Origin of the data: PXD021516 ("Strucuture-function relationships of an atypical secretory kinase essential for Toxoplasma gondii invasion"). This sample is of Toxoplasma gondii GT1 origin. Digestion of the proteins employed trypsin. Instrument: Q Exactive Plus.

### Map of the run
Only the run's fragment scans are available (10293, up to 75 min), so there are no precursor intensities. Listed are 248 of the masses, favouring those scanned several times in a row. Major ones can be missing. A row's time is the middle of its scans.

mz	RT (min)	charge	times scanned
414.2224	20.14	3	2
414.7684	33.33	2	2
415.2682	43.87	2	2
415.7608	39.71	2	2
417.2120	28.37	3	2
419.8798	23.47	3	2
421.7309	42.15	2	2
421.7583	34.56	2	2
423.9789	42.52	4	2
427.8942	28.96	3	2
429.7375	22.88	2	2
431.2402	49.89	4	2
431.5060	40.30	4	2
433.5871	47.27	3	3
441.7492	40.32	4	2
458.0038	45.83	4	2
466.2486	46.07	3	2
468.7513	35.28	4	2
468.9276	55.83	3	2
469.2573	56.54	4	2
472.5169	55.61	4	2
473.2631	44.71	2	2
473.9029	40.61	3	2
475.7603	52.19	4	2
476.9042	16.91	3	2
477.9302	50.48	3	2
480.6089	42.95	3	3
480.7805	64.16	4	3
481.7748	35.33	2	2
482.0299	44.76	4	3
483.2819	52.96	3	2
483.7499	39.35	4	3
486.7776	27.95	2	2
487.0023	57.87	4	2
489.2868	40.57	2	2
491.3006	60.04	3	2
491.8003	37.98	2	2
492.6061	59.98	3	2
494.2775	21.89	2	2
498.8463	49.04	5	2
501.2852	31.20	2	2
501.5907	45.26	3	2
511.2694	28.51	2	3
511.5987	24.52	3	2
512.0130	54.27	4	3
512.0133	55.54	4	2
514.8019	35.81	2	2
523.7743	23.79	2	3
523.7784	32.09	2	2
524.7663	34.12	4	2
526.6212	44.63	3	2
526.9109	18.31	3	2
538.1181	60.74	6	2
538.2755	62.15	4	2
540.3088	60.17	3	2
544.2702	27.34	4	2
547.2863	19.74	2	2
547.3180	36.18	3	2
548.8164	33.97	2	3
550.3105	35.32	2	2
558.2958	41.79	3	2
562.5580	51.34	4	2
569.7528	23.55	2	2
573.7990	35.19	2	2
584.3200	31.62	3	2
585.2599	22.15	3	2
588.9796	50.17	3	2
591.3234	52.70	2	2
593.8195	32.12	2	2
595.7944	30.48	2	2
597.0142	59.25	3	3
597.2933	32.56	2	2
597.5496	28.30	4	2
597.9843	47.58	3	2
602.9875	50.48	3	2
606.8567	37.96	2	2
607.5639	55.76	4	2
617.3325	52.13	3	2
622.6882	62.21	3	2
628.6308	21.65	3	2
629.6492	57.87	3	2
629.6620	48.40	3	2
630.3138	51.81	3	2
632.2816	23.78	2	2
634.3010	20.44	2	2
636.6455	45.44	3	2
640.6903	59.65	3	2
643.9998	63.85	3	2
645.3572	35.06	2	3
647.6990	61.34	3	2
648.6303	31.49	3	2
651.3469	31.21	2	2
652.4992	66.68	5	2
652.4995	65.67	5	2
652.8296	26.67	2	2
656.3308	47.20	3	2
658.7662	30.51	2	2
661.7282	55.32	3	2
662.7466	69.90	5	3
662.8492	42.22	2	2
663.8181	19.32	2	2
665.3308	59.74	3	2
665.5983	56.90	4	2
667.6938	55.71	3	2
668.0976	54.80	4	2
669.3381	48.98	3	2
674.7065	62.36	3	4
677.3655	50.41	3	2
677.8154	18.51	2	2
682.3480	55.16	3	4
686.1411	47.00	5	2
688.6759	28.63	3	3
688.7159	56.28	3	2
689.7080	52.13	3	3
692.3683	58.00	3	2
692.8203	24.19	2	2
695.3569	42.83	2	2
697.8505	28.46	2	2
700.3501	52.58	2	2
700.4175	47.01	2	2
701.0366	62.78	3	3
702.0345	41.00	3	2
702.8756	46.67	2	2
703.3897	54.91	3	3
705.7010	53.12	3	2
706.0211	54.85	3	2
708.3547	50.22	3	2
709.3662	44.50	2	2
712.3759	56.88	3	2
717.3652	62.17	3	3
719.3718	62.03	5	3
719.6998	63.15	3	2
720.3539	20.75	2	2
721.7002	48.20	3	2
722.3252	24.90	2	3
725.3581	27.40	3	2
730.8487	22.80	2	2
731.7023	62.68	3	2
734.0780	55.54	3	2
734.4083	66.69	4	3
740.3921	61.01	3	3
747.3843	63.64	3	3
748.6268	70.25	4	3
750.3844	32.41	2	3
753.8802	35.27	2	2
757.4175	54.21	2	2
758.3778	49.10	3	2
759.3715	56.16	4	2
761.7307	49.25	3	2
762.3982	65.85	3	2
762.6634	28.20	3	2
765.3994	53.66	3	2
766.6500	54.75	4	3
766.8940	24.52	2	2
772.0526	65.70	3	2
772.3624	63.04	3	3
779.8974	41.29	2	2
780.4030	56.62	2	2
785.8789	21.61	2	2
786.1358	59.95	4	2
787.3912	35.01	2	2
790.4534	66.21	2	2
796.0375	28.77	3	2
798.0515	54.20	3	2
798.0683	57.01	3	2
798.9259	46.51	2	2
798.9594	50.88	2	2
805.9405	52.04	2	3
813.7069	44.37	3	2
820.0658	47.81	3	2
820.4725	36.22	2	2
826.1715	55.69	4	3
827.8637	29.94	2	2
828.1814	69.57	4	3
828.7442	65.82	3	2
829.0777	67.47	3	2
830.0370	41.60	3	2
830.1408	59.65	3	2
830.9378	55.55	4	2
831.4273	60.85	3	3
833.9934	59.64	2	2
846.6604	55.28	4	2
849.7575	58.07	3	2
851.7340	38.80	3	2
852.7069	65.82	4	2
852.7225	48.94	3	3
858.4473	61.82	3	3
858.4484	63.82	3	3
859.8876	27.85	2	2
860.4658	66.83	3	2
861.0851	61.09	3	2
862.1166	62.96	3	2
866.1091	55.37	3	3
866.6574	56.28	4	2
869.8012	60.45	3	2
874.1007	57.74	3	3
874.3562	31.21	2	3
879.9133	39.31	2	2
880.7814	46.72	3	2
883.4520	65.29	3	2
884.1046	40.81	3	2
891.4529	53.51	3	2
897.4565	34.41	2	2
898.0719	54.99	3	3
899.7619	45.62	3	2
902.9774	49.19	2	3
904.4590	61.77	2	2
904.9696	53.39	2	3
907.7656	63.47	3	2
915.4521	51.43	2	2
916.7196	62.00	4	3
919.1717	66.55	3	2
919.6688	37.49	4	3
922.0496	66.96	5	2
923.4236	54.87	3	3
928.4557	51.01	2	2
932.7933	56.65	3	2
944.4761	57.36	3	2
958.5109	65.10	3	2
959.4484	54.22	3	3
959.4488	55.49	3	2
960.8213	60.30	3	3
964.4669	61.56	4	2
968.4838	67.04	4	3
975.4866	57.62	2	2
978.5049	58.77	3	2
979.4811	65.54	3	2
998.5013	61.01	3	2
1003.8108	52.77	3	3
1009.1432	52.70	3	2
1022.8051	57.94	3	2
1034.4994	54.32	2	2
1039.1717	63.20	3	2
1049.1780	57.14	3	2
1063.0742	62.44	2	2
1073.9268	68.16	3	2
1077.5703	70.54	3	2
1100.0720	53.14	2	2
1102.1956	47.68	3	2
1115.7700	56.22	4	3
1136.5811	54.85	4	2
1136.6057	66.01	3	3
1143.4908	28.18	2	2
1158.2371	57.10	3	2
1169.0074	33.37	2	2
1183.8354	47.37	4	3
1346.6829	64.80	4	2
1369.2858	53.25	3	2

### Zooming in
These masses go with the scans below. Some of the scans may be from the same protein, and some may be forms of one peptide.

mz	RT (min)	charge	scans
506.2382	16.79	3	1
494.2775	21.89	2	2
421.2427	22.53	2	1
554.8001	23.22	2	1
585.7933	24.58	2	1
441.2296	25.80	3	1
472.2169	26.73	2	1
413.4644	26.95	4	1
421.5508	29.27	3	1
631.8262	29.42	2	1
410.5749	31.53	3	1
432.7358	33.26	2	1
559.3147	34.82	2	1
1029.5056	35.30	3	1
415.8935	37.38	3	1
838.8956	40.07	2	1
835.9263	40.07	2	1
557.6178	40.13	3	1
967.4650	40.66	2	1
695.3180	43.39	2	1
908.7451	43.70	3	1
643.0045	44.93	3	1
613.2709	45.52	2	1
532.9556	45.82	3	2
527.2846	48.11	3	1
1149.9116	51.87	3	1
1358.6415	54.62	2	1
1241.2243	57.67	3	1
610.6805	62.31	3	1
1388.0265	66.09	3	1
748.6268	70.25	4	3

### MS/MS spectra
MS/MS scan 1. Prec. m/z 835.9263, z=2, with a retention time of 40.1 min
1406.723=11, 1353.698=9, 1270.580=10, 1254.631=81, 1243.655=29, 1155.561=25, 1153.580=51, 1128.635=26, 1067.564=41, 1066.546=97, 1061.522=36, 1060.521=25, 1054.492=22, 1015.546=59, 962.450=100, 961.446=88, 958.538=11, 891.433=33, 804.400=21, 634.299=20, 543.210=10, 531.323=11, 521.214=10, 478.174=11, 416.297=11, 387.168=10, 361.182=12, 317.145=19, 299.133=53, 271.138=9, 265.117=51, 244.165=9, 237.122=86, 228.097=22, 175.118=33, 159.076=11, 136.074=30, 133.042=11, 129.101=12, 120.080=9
Assigned peaks: 416.297 -> y3 +RLK; 531.323 -> y4 +D; 958.538 -> y8; 1015.546 -> y9 +G; 1128.635 -> y10 +I; 1243.655 -> y11 +D; 1406.723 -> y12 +Y; 265.117 -> b2 +TY; 543.210 -> b4 +YD; 129.101 -> y1-H2O; 237.122 -> a2; 136.074 -> imm Y
Leading candidate: TYYDIGALQDDRLK
Estimated probability: 0.95

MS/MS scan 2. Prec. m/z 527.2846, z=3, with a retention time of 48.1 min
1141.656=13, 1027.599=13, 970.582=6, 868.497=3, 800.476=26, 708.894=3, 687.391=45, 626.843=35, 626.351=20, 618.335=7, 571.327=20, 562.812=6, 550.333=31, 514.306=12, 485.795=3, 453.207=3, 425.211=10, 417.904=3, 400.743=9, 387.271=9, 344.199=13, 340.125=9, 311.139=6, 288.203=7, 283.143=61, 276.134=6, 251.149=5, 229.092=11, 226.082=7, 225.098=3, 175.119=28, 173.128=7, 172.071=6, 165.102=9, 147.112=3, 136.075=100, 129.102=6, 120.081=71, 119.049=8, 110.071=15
Assigned peaks: 175.119 -> y1 +R; 288.203 -> y2 +L; 387.271 -> y3 +V; 550.333 -> y4 +Y; 687.391 -> y5 +H; 344.199 -> y5 2+; 800.476 -> y6 +L; 400.743 -> y6 2+; 970.582 -> y8 +GI; 485.795 -> y8 2+; 1027.599 -> y9 +G; 514.306 -> y9 2+; 1141.656 -> y10 +N; 571.327 -> y10 2+; 708.894 -> y12 2+ +FQ; 311.139 -> b2 +YF; 562.812 -> y10-NH3 2+; 626.843 -> y11-NH3 2+; 283.143 -> a2; 172.071 -> internal NG; 229.092 -> internal NGG; 251.149 -> internal LH; 276.134 -> internal FQ; 110.071 -> imm H; 120.081 -> imm F; 136.075 -> imm Y
Leading candidate: YFQNGGILHYVLR
Estimated probability: 0.99

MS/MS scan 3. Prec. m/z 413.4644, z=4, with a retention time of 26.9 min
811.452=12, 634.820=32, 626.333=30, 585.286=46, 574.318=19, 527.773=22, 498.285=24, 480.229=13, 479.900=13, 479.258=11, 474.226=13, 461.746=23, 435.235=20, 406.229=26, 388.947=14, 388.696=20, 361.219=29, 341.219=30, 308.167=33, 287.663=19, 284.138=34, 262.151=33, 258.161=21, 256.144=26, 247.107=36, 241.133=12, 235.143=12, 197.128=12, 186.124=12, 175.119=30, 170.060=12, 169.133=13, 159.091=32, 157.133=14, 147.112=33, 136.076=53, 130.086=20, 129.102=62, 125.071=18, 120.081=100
Assigned peaks: 175.119 -> y1 +R; 262.151 -> y2 +S; 361.219 -> y3 +V; 626.333 -> y5 +QH; 811.452 -> y7 +GK; 406.229 -> y7 2+; 527.773 -> y9 2+ +DQ; 585.286 -> y10 2+ +D; 634.820 -> y11 2+ +V; 388.696 -> y13 4+ +PW; 197.128 -> b2 +VP; 461.746 -> y8-NH3 2+; 169.133 -> a2; 159.091 -> imm W; 388.947 -> y13 4+ isotope
Leading candidate: VPWVDDQGKQHVSR
Estimated probability: 0.99

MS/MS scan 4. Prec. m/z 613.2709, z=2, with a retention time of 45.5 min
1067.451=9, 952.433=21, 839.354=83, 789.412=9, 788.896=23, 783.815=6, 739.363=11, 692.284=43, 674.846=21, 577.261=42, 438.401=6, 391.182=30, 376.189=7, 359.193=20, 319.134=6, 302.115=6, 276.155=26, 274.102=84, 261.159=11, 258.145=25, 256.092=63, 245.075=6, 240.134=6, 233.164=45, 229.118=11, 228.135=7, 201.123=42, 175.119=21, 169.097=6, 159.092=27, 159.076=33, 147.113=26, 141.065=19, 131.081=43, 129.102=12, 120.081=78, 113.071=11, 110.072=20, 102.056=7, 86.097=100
Assigned peaks: 147.113 -> y1 +K; 276.155 -> y2 +E; 391.182 -> y3 +D; 577.261 -> y4 +W; 692.284 -> y5 +D; 839.354 -> y6 +F; 952.433 -> y7 +L; 1067.451 -> y8 +D; 159.076 -> b2 +AS; 274.102 -> b3 +D; 129.102 -> y1-H2O; 258.145 -> y2-H2O; 141.065 -> b2-H2O; 256.092 -> b3-H2O; 131.081 -> a2; 201.123 -> internal DL-CO; 229.118 -> internal DL; 233.164 -> internal LF-CO; 245.075 -> internal DE; 261.159 -> internal LF; 302.115 -> internal DW; 376.189 -> internal DLF; 86.097 -> imm L/I; 102.056 -> imm E; 120.081 -> imm F; 159.092 -> imm W
Leading candidate: ASDLFDWDEK
Estimated probability: 0.99

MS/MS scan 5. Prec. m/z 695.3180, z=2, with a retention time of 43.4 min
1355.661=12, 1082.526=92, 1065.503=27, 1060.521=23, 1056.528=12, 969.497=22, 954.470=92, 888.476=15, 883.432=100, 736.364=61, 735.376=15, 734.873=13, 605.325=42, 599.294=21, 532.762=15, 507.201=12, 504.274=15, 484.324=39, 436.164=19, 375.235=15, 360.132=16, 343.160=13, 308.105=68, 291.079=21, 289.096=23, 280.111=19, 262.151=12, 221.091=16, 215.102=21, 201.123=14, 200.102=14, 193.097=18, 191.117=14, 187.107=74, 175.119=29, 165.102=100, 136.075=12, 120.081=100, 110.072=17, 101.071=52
Assigned peaks: 175.119 -> y1 +R; 262.151 -> y2 +S; 375.235 -> y3 +L; 504.274 -> y4 +E; 605.325 -> y5 +T; 736.364 -> y6 +M; 883.432 -> y7 +F; 954.470 -> y8 +A; 1082.526 -> y9 +Q; 308.105 -> b2 +FC[Carbamidomethyl]; 436.164 -> b3 +Q; 507.201 -> b4 +A; 1065.503 -> y9-NH3; 532.762 -> y9-H2O 2+; 280.111 -> a2; 200.102 -> internal QA; 201.123 -> internal LS; 289.096 -> internal C[Carbamidomethyl]Q; 360.132 -> internal C[Carbamidomethyl]QA; 101.071 -> imm Q; 120.081 -> imm F
Leading candidate: FC[Carbamidomethyl]QAFMTELSR
Estimated probability: 0.99

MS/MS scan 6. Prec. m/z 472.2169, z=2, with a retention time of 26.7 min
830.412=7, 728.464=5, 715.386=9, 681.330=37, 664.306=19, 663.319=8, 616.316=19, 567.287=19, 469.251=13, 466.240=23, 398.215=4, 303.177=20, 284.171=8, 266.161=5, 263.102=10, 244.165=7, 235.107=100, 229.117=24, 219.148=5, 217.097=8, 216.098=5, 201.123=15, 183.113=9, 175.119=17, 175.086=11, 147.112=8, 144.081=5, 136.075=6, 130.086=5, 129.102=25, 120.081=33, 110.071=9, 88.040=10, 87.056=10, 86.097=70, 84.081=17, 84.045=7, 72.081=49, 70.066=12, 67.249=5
Assigned peaks: 175.119 -> y1 +R; 303.177 -> y3 +GA; 466.240 -> y4 +Y; 567.287 -> y5 +T; 681.330 -> y6 +N; 263.102 -> b2 +DF; 663.319 -> y6-H2O; 664.306 -> y6-NH3; 88.040 -> a1; 235.107 -> a2; 216.098 -> internal NT; 87.056 -> imm N; 120.081 -> imm F; 136.075 -> imm Y
Leading candidate: DFNTYGAR
Estimated probability: 0.99
Further peaks fit a co-eluting peptide: LDVFANHK, charge 2, m/z 472.25; its peaks: 147.112 -> y1; 229.117 -> b2; 284.171 -> y2; 398.215 -> y3; 469.251 -> y4; 616.316 -> y5; 715.386 -> y6; 830.412 -> y7

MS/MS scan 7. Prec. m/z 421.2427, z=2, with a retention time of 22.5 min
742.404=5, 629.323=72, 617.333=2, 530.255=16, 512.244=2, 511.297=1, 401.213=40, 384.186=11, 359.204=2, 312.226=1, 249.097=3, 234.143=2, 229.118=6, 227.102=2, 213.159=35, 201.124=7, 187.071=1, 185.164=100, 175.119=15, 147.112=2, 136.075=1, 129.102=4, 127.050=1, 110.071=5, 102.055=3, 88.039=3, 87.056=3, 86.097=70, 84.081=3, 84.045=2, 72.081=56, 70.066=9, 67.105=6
Assigned peaks: 175.119 -> y1 +R; 401.213 -> y3 +PE; 530.255 -> y4 +E; 629.323 -> y5 +V; 742.404 -> y6 +I; 213.159 -> b2 +VI; 312.226 -> b3 +V; 384.186 -> y3-NH3; 512.244 -> y4-H2O; 185.164 -> a2; 201.124 -> internal VE-CO; 227.102 -> internal EP; 229.118 -> internal VE; 70.066 -> imm P; 72.081 -> imm V; 84.045 -> imm E-H2O; 86.097 -> imm L/I; 102.055 -> imm E
Leading candidate: VIVEPER
Estimated probability: 0.99

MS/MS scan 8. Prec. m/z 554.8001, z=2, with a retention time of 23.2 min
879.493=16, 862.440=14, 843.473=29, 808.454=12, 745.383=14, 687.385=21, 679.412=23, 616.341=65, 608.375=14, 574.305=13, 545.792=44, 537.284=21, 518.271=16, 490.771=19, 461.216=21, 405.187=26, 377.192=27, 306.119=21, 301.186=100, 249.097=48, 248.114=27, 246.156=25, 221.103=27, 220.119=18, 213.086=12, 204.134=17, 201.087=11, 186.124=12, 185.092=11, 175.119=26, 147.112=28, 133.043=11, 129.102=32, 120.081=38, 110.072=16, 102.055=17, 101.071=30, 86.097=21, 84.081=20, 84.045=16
Assigned peaks: 147.112 -> y1 +K; 204.134 -> y2 +G; 301.186 -> y3 +P; 461.216 -> y4 +C[Carbamidomethyl]; 574.305 -> y5 +L; 687.385 -> y6 +I; 843.473 -> y8 +GV; 490.771 -> y9 2+ +H; 129.102 -> y1-H2O; 186.124 -> y2-H2O; 248.114 -> b2-H2O; 249.097 -> b2-NH3; 306.119 -> b3-NH3; 405.187 -> b4-NH3; 518.271 -> b5-NH3; 101.071 -> a1; 545.792 -> p-H2O 2+; 84.045 -> imm Q-NH3; 84.081 -> imm K-NH3; 86.097 -> imm L/I; 110.072 -> imm H; 133.043 -> imm C(cam)
Leading candidate: QHGVILC[Carbamidomethyl]PGK
Estimated probability: 0.99

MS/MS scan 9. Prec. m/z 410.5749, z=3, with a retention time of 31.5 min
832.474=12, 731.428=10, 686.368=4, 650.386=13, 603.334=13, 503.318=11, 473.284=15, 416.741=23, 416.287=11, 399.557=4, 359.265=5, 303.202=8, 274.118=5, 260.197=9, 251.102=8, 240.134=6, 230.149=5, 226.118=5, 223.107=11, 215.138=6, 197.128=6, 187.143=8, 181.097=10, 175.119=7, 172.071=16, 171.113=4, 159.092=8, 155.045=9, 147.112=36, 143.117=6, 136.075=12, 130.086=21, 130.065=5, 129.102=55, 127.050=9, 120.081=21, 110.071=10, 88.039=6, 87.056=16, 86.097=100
Assigned peaks: 147.112 -> y1 +K; 260.197 -> y2 +L; 359.265 -> y3 +V; 603.334 -> y5 +ED; 731.428 -> y6 +K; 832.474 -> y7 +T; 416.741 -> y7 2+; 473.284 -> y8 2+ +I; 172.071 -> b2 +NG; 129.102 -> y1-H2O; 130.086 -> y1-NH3; 155.045 -> b2-NH3; 87.056 -> a1; 143.117 -> internal GL-CO; 171.113 -> internal GL; 187.143 -> internal IT-CO; 197.128 -> internal IT-H2O; 215.138 -> internal IT; 230.149 -> internal TK; 86.097 -> imm L/I; 88.039 -> imm D
Leading candidate: NGLITKEDVLK
Estimated probability: 0.99

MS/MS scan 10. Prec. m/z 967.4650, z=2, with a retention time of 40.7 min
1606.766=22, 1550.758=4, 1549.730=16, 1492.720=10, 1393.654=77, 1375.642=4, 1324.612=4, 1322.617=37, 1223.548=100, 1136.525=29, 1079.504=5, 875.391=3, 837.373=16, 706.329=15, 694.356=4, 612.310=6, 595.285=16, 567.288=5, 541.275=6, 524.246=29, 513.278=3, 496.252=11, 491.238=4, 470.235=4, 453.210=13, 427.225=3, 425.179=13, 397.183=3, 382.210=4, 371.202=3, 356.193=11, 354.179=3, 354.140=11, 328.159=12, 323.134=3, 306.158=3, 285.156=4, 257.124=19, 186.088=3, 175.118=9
Assigned peaks: 175.118 -> y1 +R; 306.158 -> y2 +M; 491.238 -> y4 +NA; 706.329 -> y6 +SQ; 837.373 -> y7 +M; 1079.504 -> y9 +LE; 1136.525 -> y10 +G; 1223.548 -> y11 +S; 1322.617 -> y12 +V; 1393.654 -> y13 +A; 1492.720 -> y14 +V; 1549.730 -> y15 +G; 1606.766 -> y16 +G; 257.124 -> b3 +AAN; 328.159 -> b4 +A; 541.275 -> b7 +GGV; 612.310 -> b8 +A; 1375.642 -> y13-H2O; 425.179 -> b6-NH3; 524.246 -> b7-NH3; 595.285 -> b8-NH3; 694.356 -> b9-NH3; 513.278 -> a7; 186.088 -> internal AN; 285.156 -> internal AGGV
Leading candidate: AANAGGVAVSGLEMSQNAMR
Estimated probability: 0.99

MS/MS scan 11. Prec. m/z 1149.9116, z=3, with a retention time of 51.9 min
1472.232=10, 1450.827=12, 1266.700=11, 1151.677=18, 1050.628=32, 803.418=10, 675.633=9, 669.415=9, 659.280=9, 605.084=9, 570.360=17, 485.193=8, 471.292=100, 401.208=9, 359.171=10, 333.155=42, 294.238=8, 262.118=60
Assigned peaks: 471.292 -> y4; 570.360 -> y5 +V; 1050.628 -> y10; 1151.677 -> y11 +T; 1266.700 -> y12 +D; 1450.827 -> y14 +AI; 1472.232 -> y28 2+; 262.118 -> b2 +FN; 333.155 -> b3 +A; 659.280 -> b7-H2O
Leading candidate: FNAATGDSYTQFGSHNISVAIDTPNGLVVPNIK
Estimated probability: 0.90

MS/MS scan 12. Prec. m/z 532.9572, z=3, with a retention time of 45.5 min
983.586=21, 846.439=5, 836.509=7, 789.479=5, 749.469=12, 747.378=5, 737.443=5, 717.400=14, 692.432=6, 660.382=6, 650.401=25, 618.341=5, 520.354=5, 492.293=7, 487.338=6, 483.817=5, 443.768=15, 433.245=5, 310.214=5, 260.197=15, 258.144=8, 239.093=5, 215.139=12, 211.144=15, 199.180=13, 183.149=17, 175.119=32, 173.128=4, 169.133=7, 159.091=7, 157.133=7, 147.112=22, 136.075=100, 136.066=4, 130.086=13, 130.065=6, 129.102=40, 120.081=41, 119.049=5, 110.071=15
Assigned peaks: 147.112 -> y1 +K; 260.197 -> y2 +I; 520.354 -> y4 +FL; 692.432 -> y6 +TA; 660.382 -> y11 2+; 717.400 -> y12 2+ +N; 129.102 -> y1-H2O; 130.086 -> y1-NH3; 215.139 -> internal TI; 433.245 -> internal ITAF; 120.081 -> imm F; 136.075 -> imm Y
Leading candidate: YNC[Carbamidomethyl]RPTITAFLIK
Estimated probability: 0.99

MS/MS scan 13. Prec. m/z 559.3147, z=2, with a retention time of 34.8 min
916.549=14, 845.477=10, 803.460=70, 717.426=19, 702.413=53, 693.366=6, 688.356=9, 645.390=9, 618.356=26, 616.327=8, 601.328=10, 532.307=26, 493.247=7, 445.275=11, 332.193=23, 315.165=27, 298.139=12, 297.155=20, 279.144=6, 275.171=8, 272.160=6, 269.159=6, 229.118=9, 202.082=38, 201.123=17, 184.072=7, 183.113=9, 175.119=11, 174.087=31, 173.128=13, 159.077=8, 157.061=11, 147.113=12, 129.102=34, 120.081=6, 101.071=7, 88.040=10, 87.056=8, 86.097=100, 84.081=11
Assigned peaks: 147.113 -> y1 +K; 275.171 -> y3 +GA; 332.193 -> y4 +G; 445.275 -> y5 +I; 532.307 -> y6 +S; 645.390 -> y7 +L; 702.413 -> y8 +G; 803.460 -> y9 +T; 916.549 -> y10 +L; 202.082 -> b2 +NS; 315.165 -> b3 +L; 129.102 -> y1-H2O; 201.123 -> y2-NH3; 184.072 -> b2-H2O; 297.155 -> b3-H2O; 298.139 -> b3-NH3; 87.056 -> a1; 174.087 -> a2; 159.077 -> internal TG; 272.160 -> internal LTG; 84.081 -> imm K-NH3; 86.097 -> imm L/I
Leading candidate: NSLTGLSIGGAK
Estimated probability: 0.99

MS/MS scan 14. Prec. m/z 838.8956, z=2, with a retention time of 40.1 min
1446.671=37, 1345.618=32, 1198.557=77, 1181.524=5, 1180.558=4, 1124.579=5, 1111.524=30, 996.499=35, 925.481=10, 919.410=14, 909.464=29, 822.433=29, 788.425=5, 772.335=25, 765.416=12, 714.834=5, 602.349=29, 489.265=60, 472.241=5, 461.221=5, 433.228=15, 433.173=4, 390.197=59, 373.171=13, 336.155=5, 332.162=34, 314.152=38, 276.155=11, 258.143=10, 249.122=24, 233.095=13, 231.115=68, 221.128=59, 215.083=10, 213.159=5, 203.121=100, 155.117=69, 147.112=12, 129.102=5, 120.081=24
Assigned peaks: 147.112 -> y1 +K; 276.155 -> y2 +E; 390.197 -> y3 +N; 489.265 -> y4 +V; 602.349 -> y5 +I; 765.416 -> y6 +Y; 822.433 -> y7 +G; 909.464 -> y8 +S; 996.499 -> y9 +S; 1111.524 -> y10 +D; 1198.557 -> y11 +S; 1345.618 -> y12 +F; 1446.671 -> y13 +T; 231.115 -> b2 +VM; 332.162 -> b3 +T; 129.102 -> y1-H2O; 258.143 -> y2-H2O; 373.171 -> y3-NH3; 472.241 -> y4-NH3; 1181.524 -> y11-NH3; 714.834 -> y13-H2O 2+; 314.152 -> b3-H2O; 461.221 -> b4-H2O; 203.121 -> a2; 213.159 -> internal IV; 215.083 -> internal MT-H2O; 221.128 -> internal TF-CO; 233.095 -> internal MT; 249.122 -> internal TF; 336.155 -> internal TFS; 120.081 -> imm F
Leading candidate: VMTFSDSSGYIVNEK
Estimated probability: 0.99

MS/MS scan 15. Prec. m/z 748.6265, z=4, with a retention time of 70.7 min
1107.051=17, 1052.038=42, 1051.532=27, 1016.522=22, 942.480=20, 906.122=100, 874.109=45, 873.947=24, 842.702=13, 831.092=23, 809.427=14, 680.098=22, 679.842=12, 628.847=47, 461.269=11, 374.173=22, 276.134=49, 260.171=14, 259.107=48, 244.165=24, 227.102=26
Assigned peaks: 244.165 -> y2 +PK; 628.847 -> y11 2+; 809.427 -> y14 2+ +VFD; 873.947 -> y15 2+ +E; 942.480 -> y16 2+ +H; 1051.532 -> y18 2+ +AF; 906.122 -> y23 3+; 679.842 -> y23 4+; 276.134 -> b2 +FQ; 1107.051 -> y19-NH3 2+; 259.107 -> b2-NH3; 227.102 -> internal PE; 374.173 -> internal PEF; 680.098 -> y23 4+ isotope; 1052.038 -> y18 2+ isotope
Leading candidate: FQPEFLQAFHEVFDSVRPVLC[Carbamidomethyl]SNPK
Estimated probability: 0.90

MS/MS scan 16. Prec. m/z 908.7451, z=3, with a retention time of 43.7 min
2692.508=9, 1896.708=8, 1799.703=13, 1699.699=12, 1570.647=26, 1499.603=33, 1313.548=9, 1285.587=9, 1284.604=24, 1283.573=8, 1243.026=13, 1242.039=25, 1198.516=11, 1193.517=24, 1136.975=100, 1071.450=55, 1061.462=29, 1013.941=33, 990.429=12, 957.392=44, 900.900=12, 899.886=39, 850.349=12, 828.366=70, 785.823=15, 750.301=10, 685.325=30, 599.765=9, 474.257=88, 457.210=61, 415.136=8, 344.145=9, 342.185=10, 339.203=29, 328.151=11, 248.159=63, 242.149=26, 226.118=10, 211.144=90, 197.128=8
Assigned peaks: 248.159 -> y2 +TK; 474.257 -> y4 +PE; 990.429 -> y8; 1061.462 -> y9 +A; 1198.516 -> y10 +H; 599.765 -> y10 2+; 1313.548 -> y11 +D; 1499.603 -> y13 +GE; 750.301 -> y13 2+; 1570.647 -> y14 +A; 785.823 -> y14 2+; 1699.699 -> y15 +E; 850.349 -> y15 2+; 899.886 -> y16 2+ +V; 957.392 -> y17 2+ +D; 1013.941 -> y18 2+ +I; 1071.450 -> y19 2+ +D; 1136.975 -> y20 2+ +M; 1193.517 -> y21 2+ +L; 1242.039 -> y22 2+ +P; 828.366 -> y22 3+; 242.149 -> b3 +IGA; 339.203 -> b4 +P; 211.144 -> internal PL; 226.118 -> internal GAP; 328.151 -> internal PET; 342.185 -> internal PLM; 344.145 -> internal DID; 457.210 -> internal PLMD; 685.325 -> internal PLMDID
Leading candidate: IGAPLMDIDVEAGEDHAEEEEPETK
Estimated probability: 0.99

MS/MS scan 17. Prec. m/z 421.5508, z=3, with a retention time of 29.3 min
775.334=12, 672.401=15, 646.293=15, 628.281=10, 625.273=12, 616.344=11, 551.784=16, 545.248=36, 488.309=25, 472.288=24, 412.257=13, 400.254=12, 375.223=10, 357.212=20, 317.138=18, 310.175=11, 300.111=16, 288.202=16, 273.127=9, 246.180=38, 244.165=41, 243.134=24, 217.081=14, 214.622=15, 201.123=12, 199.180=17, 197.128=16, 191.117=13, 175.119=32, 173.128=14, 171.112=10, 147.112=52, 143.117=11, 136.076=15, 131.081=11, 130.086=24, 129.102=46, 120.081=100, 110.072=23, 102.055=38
Assigned peaks: 147.112 -> y1 +K; 246.180 -> y2 +V; 375.223 -> y3 +E; 488.309 -> y4 +L; 317.138 -> b2 +C[Carbamidomethyl]R; 545.248 -> b4 +ID; 273.127 -> b4 2+; 646.293 -> b5 +T; 775.334 -> b6 +E; 129.102 -> y1-H2O; 130.086 -> y1-NH3; 357.212 -> y3-H2O; 300.111 -> b2-NH3; 628.281 -> b5-H2O; 102.055 -> imm E
Leading candidate: C[Carbamidomethyl]RIDTELEVK
Estimated probability: 0.99

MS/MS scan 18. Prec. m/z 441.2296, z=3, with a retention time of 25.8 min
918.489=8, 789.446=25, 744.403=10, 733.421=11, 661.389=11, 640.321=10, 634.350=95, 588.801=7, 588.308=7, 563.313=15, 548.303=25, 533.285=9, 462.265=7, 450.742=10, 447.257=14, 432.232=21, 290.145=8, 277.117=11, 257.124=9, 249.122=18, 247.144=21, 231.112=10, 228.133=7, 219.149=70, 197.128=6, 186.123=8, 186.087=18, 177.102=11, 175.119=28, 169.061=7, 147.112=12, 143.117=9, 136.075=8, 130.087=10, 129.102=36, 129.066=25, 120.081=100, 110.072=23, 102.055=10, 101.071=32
Assigned peaks: 147.112 -> y1 +K; 447.257 -> y4 +GKD; 548.303 -> y5 +T; 661.389 -> y6 +L; 789.446 -> y8 +GA; 918.489 -> y9 +E; 533.285 -> y10 2+ +F; 129.066 -> b2 +AG; 257.124 -> b3 +Q; 129.102 -> y1-H2O; 130.087 -> y1-NH3; 450.742 -> y9-H2O 2+; 588.308 -> y11-H2O 2+; 588.801 -> y11-NH3 2+; 101.071 -> a2; 102.055 -> imm E; 120.081 -> imm F
Leading candidate: AGQFEGALTGKDK
Estimated probability: 0.99
Further peaks fit a co-eluting peptide: FVATSSIR, charge 2, m/z 440.75; its peaks: 175.119 -> y1; 247.144 -> b2; 462.265 -> y4; 563.313 -> y5; 634.350 -> y6; 733.421 -> y7

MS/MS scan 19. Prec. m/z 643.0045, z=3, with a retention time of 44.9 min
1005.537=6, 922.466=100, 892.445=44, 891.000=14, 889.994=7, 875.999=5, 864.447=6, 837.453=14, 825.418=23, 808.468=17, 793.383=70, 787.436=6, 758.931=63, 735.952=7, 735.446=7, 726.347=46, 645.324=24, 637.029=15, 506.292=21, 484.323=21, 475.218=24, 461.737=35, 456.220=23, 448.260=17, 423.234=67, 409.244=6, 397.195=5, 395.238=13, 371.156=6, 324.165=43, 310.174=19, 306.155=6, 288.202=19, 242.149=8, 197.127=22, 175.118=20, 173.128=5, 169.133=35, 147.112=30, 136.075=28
Assigned peaks: 147.112 -> y1 +K; 448.260 -> y4 +VAM; 726.347 -> y6 +YD; 825.418 -> y7 +V; 922.466 -> y8 +P; 461.737 -> y8 2+; 324.165 -> b3 +SVH; 423.234 -> b4 +V; 793.383 -> b8; 397.195 -> b8 2+; 892.445 -> b9 +V; 1005.537 -> b10 +L; 306.155 -> b3-H2O; 395.238 -> a4; 169.133 -> internal VP-CO; 197.127 -> internal VP; 371.156 -> internal PSGE; 475.218 -> internal PVYD; 645.324 -> internal PVYDVA; 136.075 -> imm Y
Leading candidate: SVHVPSGEVLPVYDVAMK
Estimated probability: 0.99

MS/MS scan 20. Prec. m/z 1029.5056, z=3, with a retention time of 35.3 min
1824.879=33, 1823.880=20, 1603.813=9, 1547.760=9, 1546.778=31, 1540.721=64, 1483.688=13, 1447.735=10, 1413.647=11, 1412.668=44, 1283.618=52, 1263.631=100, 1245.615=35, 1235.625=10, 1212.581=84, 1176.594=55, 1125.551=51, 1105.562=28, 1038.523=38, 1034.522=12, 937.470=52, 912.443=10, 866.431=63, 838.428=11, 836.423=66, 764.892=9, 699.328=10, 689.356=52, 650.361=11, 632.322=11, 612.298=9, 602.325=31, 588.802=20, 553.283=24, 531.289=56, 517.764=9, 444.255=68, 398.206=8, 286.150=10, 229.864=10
Assigned peaks: 444.255 -> y4; 531.289 -> y5 +S; 602.325 -> y6 +A; 689.356 -> y7 +S; 836.423 -> y8 +F; 937.470 -> y9 +T; 1038.523 -> y10 +T; 1125.551 -> y11 +S; 1212.581 -> y12 +S; 1283.618 -> y13 +A; 1412.668 -> y14 +E; 1483.688 -> y15 +A; 1540.721 -> y16 +G; 1823.880 -> y19 +PSV; 912.443 -> y19 2+; 286.150 -> b2 +ER; 650.361 -> b6; 866.431 -> b8 +SE; 1034.522 -> b10 +PA; 517.764 -> b10 2+; 1105.562 -> b11 +A; 553.283 -> b11 2+; 1176.594 -> b12 +A; 588.802 -> b12 2+; 1263.631 -> b13 +S; 632.322 -> b13 2+; 1546.778 -> b16 +PSV; 1603.813 -> b17 +G; 1245.615 -> b13-H2O; 764.892 -> b16-H2O 2+; 1824.879 -> y19 isotope
Leading candidate: ERPAPVSEPAAASPSVGAEASSTTFSASPATR
Estimated probability: 0.99

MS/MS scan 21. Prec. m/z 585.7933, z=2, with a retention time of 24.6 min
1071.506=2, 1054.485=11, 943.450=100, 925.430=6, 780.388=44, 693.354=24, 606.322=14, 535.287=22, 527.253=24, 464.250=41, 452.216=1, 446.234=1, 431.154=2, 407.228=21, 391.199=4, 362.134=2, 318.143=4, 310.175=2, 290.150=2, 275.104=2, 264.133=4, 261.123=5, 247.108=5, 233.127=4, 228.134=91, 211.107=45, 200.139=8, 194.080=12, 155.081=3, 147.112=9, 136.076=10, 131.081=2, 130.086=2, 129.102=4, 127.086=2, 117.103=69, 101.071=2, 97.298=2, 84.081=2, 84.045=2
Assigned peaks: 147.112 -> y1 +K; 310.175 -> y2 +Y; 407.228 -> y3 +P; 464.250 -> y4 +G; 535.287 -> y5 +A; 606.322 -> y6 +A; 693.354 -> y7 +S; 780.388 -> y8 +S; 943.450 -> y9 +Y; 1071.506 -> y10 +Q; 228.134 -> b2 +VQ; 391.199 -> b3 +Y; 129.102 -> y1-H2O; 130.086 -> y1-NH3; 925.430 -> y9-H2O; 1054.485 -> y10-NH3; 527.253 -> y10-H2O 2+; 211.107 -> b2-NH3; 200.139 -> a2; 127.086 -> internal GP-CO; 155.081 -> internal GP; 233.127 -> internal PY-CO; 261.123 -> internal PY; 318.143 -> internal GPY; 84.045 -> imm Q-NH3; 84.081 -> imm K-NH3; 101.071 -> imm Q; 136.076 -> imm Y
Leading candidate: VQYSSAAGPYK
Estimated probability: 0.99

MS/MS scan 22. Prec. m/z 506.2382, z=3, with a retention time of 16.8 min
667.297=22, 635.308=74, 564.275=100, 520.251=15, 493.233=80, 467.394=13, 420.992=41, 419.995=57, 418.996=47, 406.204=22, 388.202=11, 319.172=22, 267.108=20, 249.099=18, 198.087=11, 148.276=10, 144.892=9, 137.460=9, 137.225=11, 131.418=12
Assigned peaks: 319.172 -> y3 +GSR; 406.204 -> y4 +S; 493.233 -> y5 +S; 564.275 -> y6 +A; 635.308 -> y7 +A; 267.108 -> b2 +EH; 667.297 -> b6; 249.099 -> b2-H2O; 520.251 -> b5-H2O
Leading candidate: EHLSAESQAASSGSR
Estimated probability: 0.99

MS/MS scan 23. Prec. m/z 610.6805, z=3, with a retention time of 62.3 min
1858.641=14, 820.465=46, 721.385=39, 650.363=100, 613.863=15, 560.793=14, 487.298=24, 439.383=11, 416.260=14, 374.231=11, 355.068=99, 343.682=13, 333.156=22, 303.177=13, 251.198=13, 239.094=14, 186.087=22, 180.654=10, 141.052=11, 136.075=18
Assigned peaks: 303.177 -> y3 +AGR; 416.260 -> y4 +L; 487.298 -> y5 +A; 650.363 -> y6 +Y; 820.465 -> y8 +VA; 613.863 -> y12 2+; 186.087 -> b2 +AN; 333.156 -> b3 +F; 136.075 -> imm Y
Leading candidate: ANFLASPPLVVAYALAGR
Estimated probability: 0.99

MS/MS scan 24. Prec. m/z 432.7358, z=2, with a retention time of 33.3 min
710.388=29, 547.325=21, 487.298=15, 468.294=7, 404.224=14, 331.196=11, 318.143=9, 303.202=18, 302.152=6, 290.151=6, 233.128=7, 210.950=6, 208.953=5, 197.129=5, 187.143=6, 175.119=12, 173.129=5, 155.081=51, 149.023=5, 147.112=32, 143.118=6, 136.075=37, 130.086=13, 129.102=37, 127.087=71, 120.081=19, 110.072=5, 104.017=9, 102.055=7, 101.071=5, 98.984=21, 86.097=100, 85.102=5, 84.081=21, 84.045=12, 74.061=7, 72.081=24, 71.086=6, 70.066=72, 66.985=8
Assigned peaks: 147.112 -> y1 +K; 303.202 -> y3 +GV; 547.325 -> y5 +LM; 710.388 -> y6 +Y; 404.224 -> y7 2+ +P; 155.081 -> b2 +GP; 318.143 -> b3 +Y; 129.102 -> y1-H2O; 130.086 -> y1-NH3; 127.087 -> a2; 290.151 -> a3; 302.152 -> internal LMG; 70.066 -> imm P; 72.081 -> imm V; 84.081 -> imm K-NH3; 86.097 -> imm L/I; 136.075 -> imm Y
Leading candidate: GPYLMGVK
Estimated probability: 0.99

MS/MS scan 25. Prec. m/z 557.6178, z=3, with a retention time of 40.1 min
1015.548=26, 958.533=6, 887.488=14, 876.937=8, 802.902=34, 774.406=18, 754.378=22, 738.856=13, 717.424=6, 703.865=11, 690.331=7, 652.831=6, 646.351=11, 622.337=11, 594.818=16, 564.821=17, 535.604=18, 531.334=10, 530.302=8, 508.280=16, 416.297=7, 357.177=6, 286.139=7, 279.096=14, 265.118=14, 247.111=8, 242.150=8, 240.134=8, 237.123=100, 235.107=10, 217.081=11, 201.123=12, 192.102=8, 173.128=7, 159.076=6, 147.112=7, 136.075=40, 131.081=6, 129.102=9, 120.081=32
Same neutral mass as scan 1, at another charge and at about the same time. Shared peaks include that scan's b2, y3, y8 and y9.
Assigned peaks: 147.112 -> y1 +K; 416.297 -> y3 +RL; 646.351 -> y5 +DD; 774.406 -> y6 +Q; 887.488 -> y7 +L; 958.533 -> y8 +A; 1015.548 -> y9 +G; 508.280 -> y9 2+; 564.821 -> y10 2+ +I; 622.337 -> y11 2+ +D; 703.865 -> y12 2+ +Y; 265.118 -> b2 +TY; 129.102 -> y1-H2O; 247.111 -> b2-H2O; 237.123 -> a2; 242.150 -> internal LQ; 279.096 -> internal YD; 286.139 -> internal DIG; 357.177 -> internal LQD; 136.075 -> imm Y
Leading candidate: TYYDIGALQDDRLK
Estimated probability: 0.99

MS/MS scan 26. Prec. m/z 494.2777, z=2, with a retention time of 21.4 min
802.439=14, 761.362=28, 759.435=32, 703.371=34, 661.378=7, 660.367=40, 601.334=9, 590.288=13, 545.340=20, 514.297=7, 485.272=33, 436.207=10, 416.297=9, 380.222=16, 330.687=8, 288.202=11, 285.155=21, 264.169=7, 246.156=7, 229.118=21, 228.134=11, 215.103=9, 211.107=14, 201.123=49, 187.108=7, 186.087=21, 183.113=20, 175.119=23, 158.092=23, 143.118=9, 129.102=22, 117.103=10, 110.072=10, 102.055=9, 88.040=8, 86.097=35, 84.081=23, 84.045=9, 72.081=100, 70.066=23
Assigned peaks: 175.119 -> y1 +R; 288.202 -> y2 +L; 416.297 -> y3 +K; 545.340 -> y4 +E; 660.367 -> y5 +D; 330.687 -> y5 2+; 759.435 -> y6 +V; 380.222 -> y6 2+; 229.118 -> b2 +EV; 158.092 -> y1-NH3; 264.169 -> y4-H2O 2+; 211.107 -> b2-H2O; 102.055 -> a1; 201.123 -> a2; 485.272 -> p-H2O 2+; 187.108 -> internal VD-CO; 215.103 -> internal VD; 72.081 -> imm V; 84.045 -> imm E-H2O; 84.081 -> imm K-NH3; 86.097 -> imm L/I; 88.040 -> imm D
Leading candidate: EVVDEKLR
Estimated probability: 0.99

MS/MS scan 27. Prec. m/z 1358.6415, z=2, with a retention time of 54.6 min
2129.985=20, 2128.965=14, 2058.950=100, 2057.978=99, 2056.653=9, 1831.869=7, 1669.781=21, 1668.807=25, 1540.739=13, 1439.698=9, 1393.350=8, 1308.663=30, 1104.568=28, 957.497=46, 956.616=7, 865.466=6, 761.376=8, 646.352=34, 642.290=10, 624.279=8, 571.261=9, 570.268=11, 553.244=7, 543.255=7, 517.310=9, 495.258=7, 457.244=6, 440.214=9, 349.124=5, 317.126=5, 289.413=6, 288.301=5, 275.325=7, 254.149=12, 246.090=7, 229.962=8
Assigned peaks: 517.310 -> y4; 646.352 -> y5 +E; 761.376 -> y6 +D; 957.497 -> y8 +PV; 1104.568 -> y9 +F; 1308.663 -> y11 +GF; 1439.698 -> y12 +M; 1540.739 -> y13 +T; 1668.807 -> y15 +GA; 1831.869 -> y16 +Y; 2057.978 -> y18 +PE; 2128.965 -> y19 +A; 457.244 -> b5; 254.149 -> b3-H2O; 440.214 -> b5-NH3; 570.268 -> b6-H2O; 571.261 -> b6-NH3; 642.290 -> b7-NH3; 246.090 -> internal NM; 317.126 -> internal ANM; 2129.985 -> y19 isotope
Leading candidate: ATVANMAPEYGATMGFFPVDEQTLR
Estimated probability: 0.99

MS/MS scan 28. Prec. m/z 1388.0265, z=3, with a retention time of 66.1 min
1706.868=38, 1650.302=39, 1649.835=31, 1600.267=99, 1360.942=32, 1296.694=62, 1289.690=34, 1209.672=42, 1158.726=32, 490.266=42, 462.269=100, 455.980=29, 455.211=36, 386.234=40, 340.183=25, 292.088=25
Assigned peaks: 386.234 -> y4; 1209.672 -> y13; 1296.694 -> y14 +S; 490.266 -> b5-H2O; 455.211 -> internal PIED
Leading candidate: EPAPIEDIVDAYC[Carbamidomethyl]LLNLGDSITTDHISPAGNIAVNSPAAK
Estimated probability: 0.60
Alternatives: other - 0.40

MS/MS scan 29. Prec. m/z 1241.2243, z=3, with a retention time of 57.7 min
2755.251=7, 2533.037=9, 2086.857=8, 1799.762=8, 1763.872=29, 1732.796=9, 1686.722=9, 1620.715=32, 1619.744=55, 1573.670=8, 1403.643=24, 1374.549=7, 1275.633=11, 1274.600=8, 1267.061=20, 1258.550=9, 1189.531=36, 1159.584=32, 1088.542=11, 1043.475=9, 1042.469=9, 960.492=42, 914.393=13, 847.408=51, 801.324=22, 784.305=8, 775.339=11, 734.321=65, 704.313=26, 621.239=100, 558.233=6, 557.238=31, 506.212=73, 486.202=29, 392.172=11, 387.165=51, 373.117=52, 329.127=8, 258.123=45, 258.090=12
Assigned peaks: 392.172 -> y3 +GC[Carbamidomethyl]R; 506.212 -> y4 +N; 621.239 -> y5 +D; 734.321 -> y6 +I; 847.408 -> y7 +L; 960.492 -> y8 +L; 1088.542 -> y9 +Q; 1159.584 -> y10 +A; 1274.600 -> y11 +D; 1403.643 -> y12 +E; 1619.744 -> y14 +SE; 1732.796 -> y15 +I; 1267.061 -> y22 2+; 258.123 -> b2 +AW; 387.165 -> b3 +E; 1042.469 -> b9; 1189.531 -> b10 +F; 1043.475 -> y18-H2O 2+; 1258.550 -> y22-NH3 2+; 258.090 -> internal PC[Carbamidomethyl]; 329.127 -> internal PC[Carbamidomethyl]A; 373.117 -> internal PC[Carbamidomethyl]D; 486.202 -> internal EVPC[Carbamidomethyl]; 557.238 -> internal PC[Carbamidomethyl]DIA; 558.233 -> internal PC[Carbamidomethyl]ATQ
Leading candidate: AWEVPC[Carbamidomethyl]DIAFPC[Carbamidomethyl]ATQNEISEEDAQLLIDNGC[Carbamidomethyl]R
Estimated probability: 0.99

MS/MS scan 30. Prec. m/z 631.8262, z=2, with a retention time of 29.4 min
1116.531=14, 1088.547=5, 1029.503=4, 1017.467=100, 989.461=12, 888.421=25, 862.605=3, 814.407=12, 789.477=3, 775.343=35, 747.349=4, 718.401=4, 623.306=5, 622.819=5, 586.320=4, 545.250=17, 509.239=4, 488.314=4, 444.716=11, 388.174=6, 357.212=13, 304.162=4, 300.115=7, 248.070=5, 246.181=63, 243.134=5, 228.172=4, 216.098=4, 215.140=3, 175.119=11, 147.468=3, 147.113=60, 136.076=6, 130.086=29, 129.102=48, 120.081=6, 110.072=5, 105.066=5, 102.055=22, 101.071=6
Same neutral mass as scan 17, in a different charge state and at about the same time. The peaks in common include scan 17's b4, b6, y1, y2 and y4.
Assigned peaks: 147.113 -> y1 +K; 246.181 -> y2 +V; 488.314 -> y4 +LE; 718.401 -> y6 +TE; 545.250 -> b4; 775.343 -> b6 +TE; 388.174 -> b6 2+; 888.421 -> b7 +L; 444.716 -> b7 2+; 1017.467 -> b8 +E; 509.239 -> b8 2+; 1116.531 -> b9 +V; 129.102 -> y1-H2O; 130.086 -> y1-NH3; 228.172 -> y2-H2O; 357.212 -> y3-H2O; 300.115 -> b2-NH3; 747.349 -> a6; 1088.547 -> a9; 622.819 -> p-H2O 2+; 623.306 -> p-NH3 2+; 215.140 -> internal EL-CO; 243.134 -> internal EL; 102.055 -> imm E
Leading candidate: C[Carbamidomethyl]RIDTELEVK
Estimated probability: 0.99

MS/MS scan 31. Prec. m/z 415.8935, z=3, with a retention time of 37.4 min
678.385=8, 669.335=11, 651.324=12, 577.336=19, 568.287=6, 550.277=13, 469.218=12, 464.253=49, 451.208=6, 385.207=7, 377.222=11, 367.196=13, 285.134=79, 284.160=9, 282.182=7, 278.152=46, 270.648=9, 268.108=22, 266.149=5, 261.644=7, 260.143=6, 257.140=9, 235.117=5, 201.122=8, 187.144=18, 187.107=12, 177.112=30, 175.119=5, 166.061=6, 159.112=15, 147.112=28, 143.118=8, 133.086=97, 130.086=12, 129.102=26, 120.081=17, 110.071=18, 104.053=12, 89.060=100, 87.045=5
Assigned peaks: 147.112 -> y1 +K; 278.152 -> y2 +M; 377.222 -> y3 +V; 464.253 -> y4 +S; 577.336 -> y5 +L; 678.385 -> y6 +T; 285.134 -> b2 +FH; 469.218 -> b4 +PS; 568.287 -> b5 +V; 669.335 -> b6 +T; 550.277 -> b10 2+; 129.102 -> y1-H2O; 130.086 -> y1-NH3; 260.143 -> y2-H2O; 451.208 -> b4-H2O; 651.324 -> b6-H2O; 257.140 -> a2; 159.112 -> internal SV-CO; 187.107 -> internal SV; 201.122 -> internal VT; 235.117 -> internal HP; 266.149 -> internal PSV-H2O; 284.160 -> internal PSV; 385.207 -> internal PSVT; 104.053 -> imm M; 110.071 -> imm H; 120.081 -> imm F
Leading candidate: FHPSVTLSVMK
Estimated probability: 0.99

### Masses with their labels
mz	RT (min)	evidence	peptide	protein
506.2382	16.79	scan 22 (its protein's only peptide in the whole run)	EHLSAESQAASSGSR	Transmembrane protein (S7UPM4) (rests on one peptide)
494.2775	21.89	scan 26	EVVDEKLR	glutamate dehydrogenase (NADP(+)) (S7VXB8)
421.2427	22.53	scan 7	VIVEPER	glutamate dehydrogenase (NADP(+)) (S7VXB8)
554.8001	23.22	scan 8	QHGVILC[Carbamidomethyl]PGK	glutamate dehydrogenase (NADP(+)) (S7VXB8)
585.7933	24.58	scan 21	VQYSSAAGPYK	glutamate dehydrogenase (NADP(+)) (S7VXB8)
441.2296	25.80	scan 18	AGQFEGALTGKDK	glutamate dehydrogenase (NADP(+)) (S7VXB8)
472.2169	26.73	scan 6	DFNTYGAR	aconitate hydratase (S7UWQ3)
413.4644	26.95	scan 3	VPWVDDQGKQHVSR	glutamate dehydrogenase (NADP(+)) (S7VXB8)
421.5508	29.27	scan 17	C[Carbamidomethyl]RIDTELEVK	aconitate hydratase (S7UWQ3)
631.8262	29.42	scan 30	C[Carbamidomethyl]RIDTELEVK	aconitate hydratase (S7UWQ3)
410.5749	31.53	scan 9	NGLITKEDVLK	Dihydrolipoamide acetyltransferase component of pyruvate dehydrogenase complex (S7UK76)
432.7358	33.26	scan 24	GPYLMGVK	aconitate hydratase (S7UWQ3)
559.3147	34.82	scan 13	NSLTGLSIGGAK	glutamate dehydrogenase (NADP(+)) (S7VXB8)
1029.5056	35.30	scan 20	ERPAPVSEPAAASPSVGAEASSTTFSASPATR	Dihydrolipoamide acetyltransferase component of pyruvate dehydrogenase complex (S7UK76)
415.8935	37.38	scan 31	FHPSVTLSVMK	glutamate dehydrogenase (NADP(+)) (S7VXB8)
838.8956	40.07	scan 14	VMTFSDSSGYIVNEK	glutamate dehydrogenase (NADP(+)) (S7VXB8)
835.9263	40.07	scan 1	TYYDIGALQDDRLK	aconitate hydratase (S7UWQ3)
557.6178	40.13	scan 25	TYYDIGALQDDRLK	aconitate hydratase (S7UWQ3)
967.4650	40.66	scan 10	AANAGGVAVSGLEMSQNAMR	glutamate dehydrogenase (NADP(+)) (S7VXB8)
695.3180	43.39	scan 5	FC[Carbamidomethyl]QAFMTELSR	glutamate dehydrogenase (NADP(+)) (S7VXB8)
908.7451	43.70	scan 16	IGAPLMDIDVEAGEDHAEEEEPETK	Dihydrolipoamide acetyltransferase component of pyruvate dehydrogenase complex (S7UK76)
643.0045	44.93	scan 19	SVHVPSGEVLPVYDVAMK	aconitate hydratase (S7UWQ3)
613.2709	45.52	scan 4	ASDLFDWDEK	aconitate hydratase (S7UWQ3)
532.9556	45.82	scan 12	YNC[Carbamidomethyl]RPTITAFLIK	Dihydrolipoamide acetyltransferase component of pyruvate dehydrogenase complex (S7UK76)
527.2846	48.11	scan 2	YFQNGGILHYVLR	aconitate hydratase (S7UWQ3)
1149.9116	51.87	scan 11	FNAATGDSYTQFGSHNISVAIDTPNGLVVPNIK	Dihydrolipoamide acetyltransferase component of pyruvate dehydrogenase complex (S7UK76)
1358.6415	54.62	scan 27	ATVANMAPEYGATMGFFPVDEQTLR	aconitate hydratase (S7UWQ3)
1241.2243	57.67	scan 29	AWEVPC[Carbamidomethyl]DIAFPC[Carbamidomethyl]ATQNEISEEDAQLLIDNGC[Carbamidomethyl]R	glutamate dehydrogenase (NADP(+)) (S7VXB8)
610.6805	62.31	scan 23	ANFLASPPLVVAYALAGR	aconitate hydratase (S7UWQ3)
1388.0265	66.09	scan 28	EPAPIEDIVDAYC[Carbamidomethyl]LLNLGDSITTDHISPAGNIAVNSPAAK (uncertain)	aconitate hydratase (S7UWQ3), if the peptide is right
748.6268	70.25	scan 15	FQPEFLQAFHEVFDSVRPVLC[Carbamidomethyl]SNPK	glutamate dehydrogenase (NADP(+)) (S7VXB8)

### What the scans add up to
- Scans 1, 2, 4, 6, 17, 19, 23, 24, 25, 27 and 30: 9 peptides of aconitate hydratase (TGGT1_226730, S7UWQ3). These scans cover residues 175-188, 453-477, 706-723, 789-798, 864-871, 900-917, 945-952 and 1023-1045 of its 1055 residues. Scan 28 may belong here too.
- Scans 3, 5, 7, 8, 10, 13, 14, 15, 18, 21, 26, 29 and 31: 13 peptides of glutamate dehydrogenase (NADP(+)) (TGGT1_293180, S7VXB8). These scans cover residues 147-171, 178-184, 190-203, 207-217, 222-232, 242-253, 271-281, 313-325, 385-399, 439-470, 490-519 and 525-532 of its 578 residues.
- Scans 9, 11, 12, 16 and 20: 5 peptides of Dihydrolipoamide acetyltransferase component of pyruvate dehydrogenase complex (TGGT1_319920, S7UK76). These scans cover residues 138-194, 213-223, 480-492 and 508-540 of its 669 residues.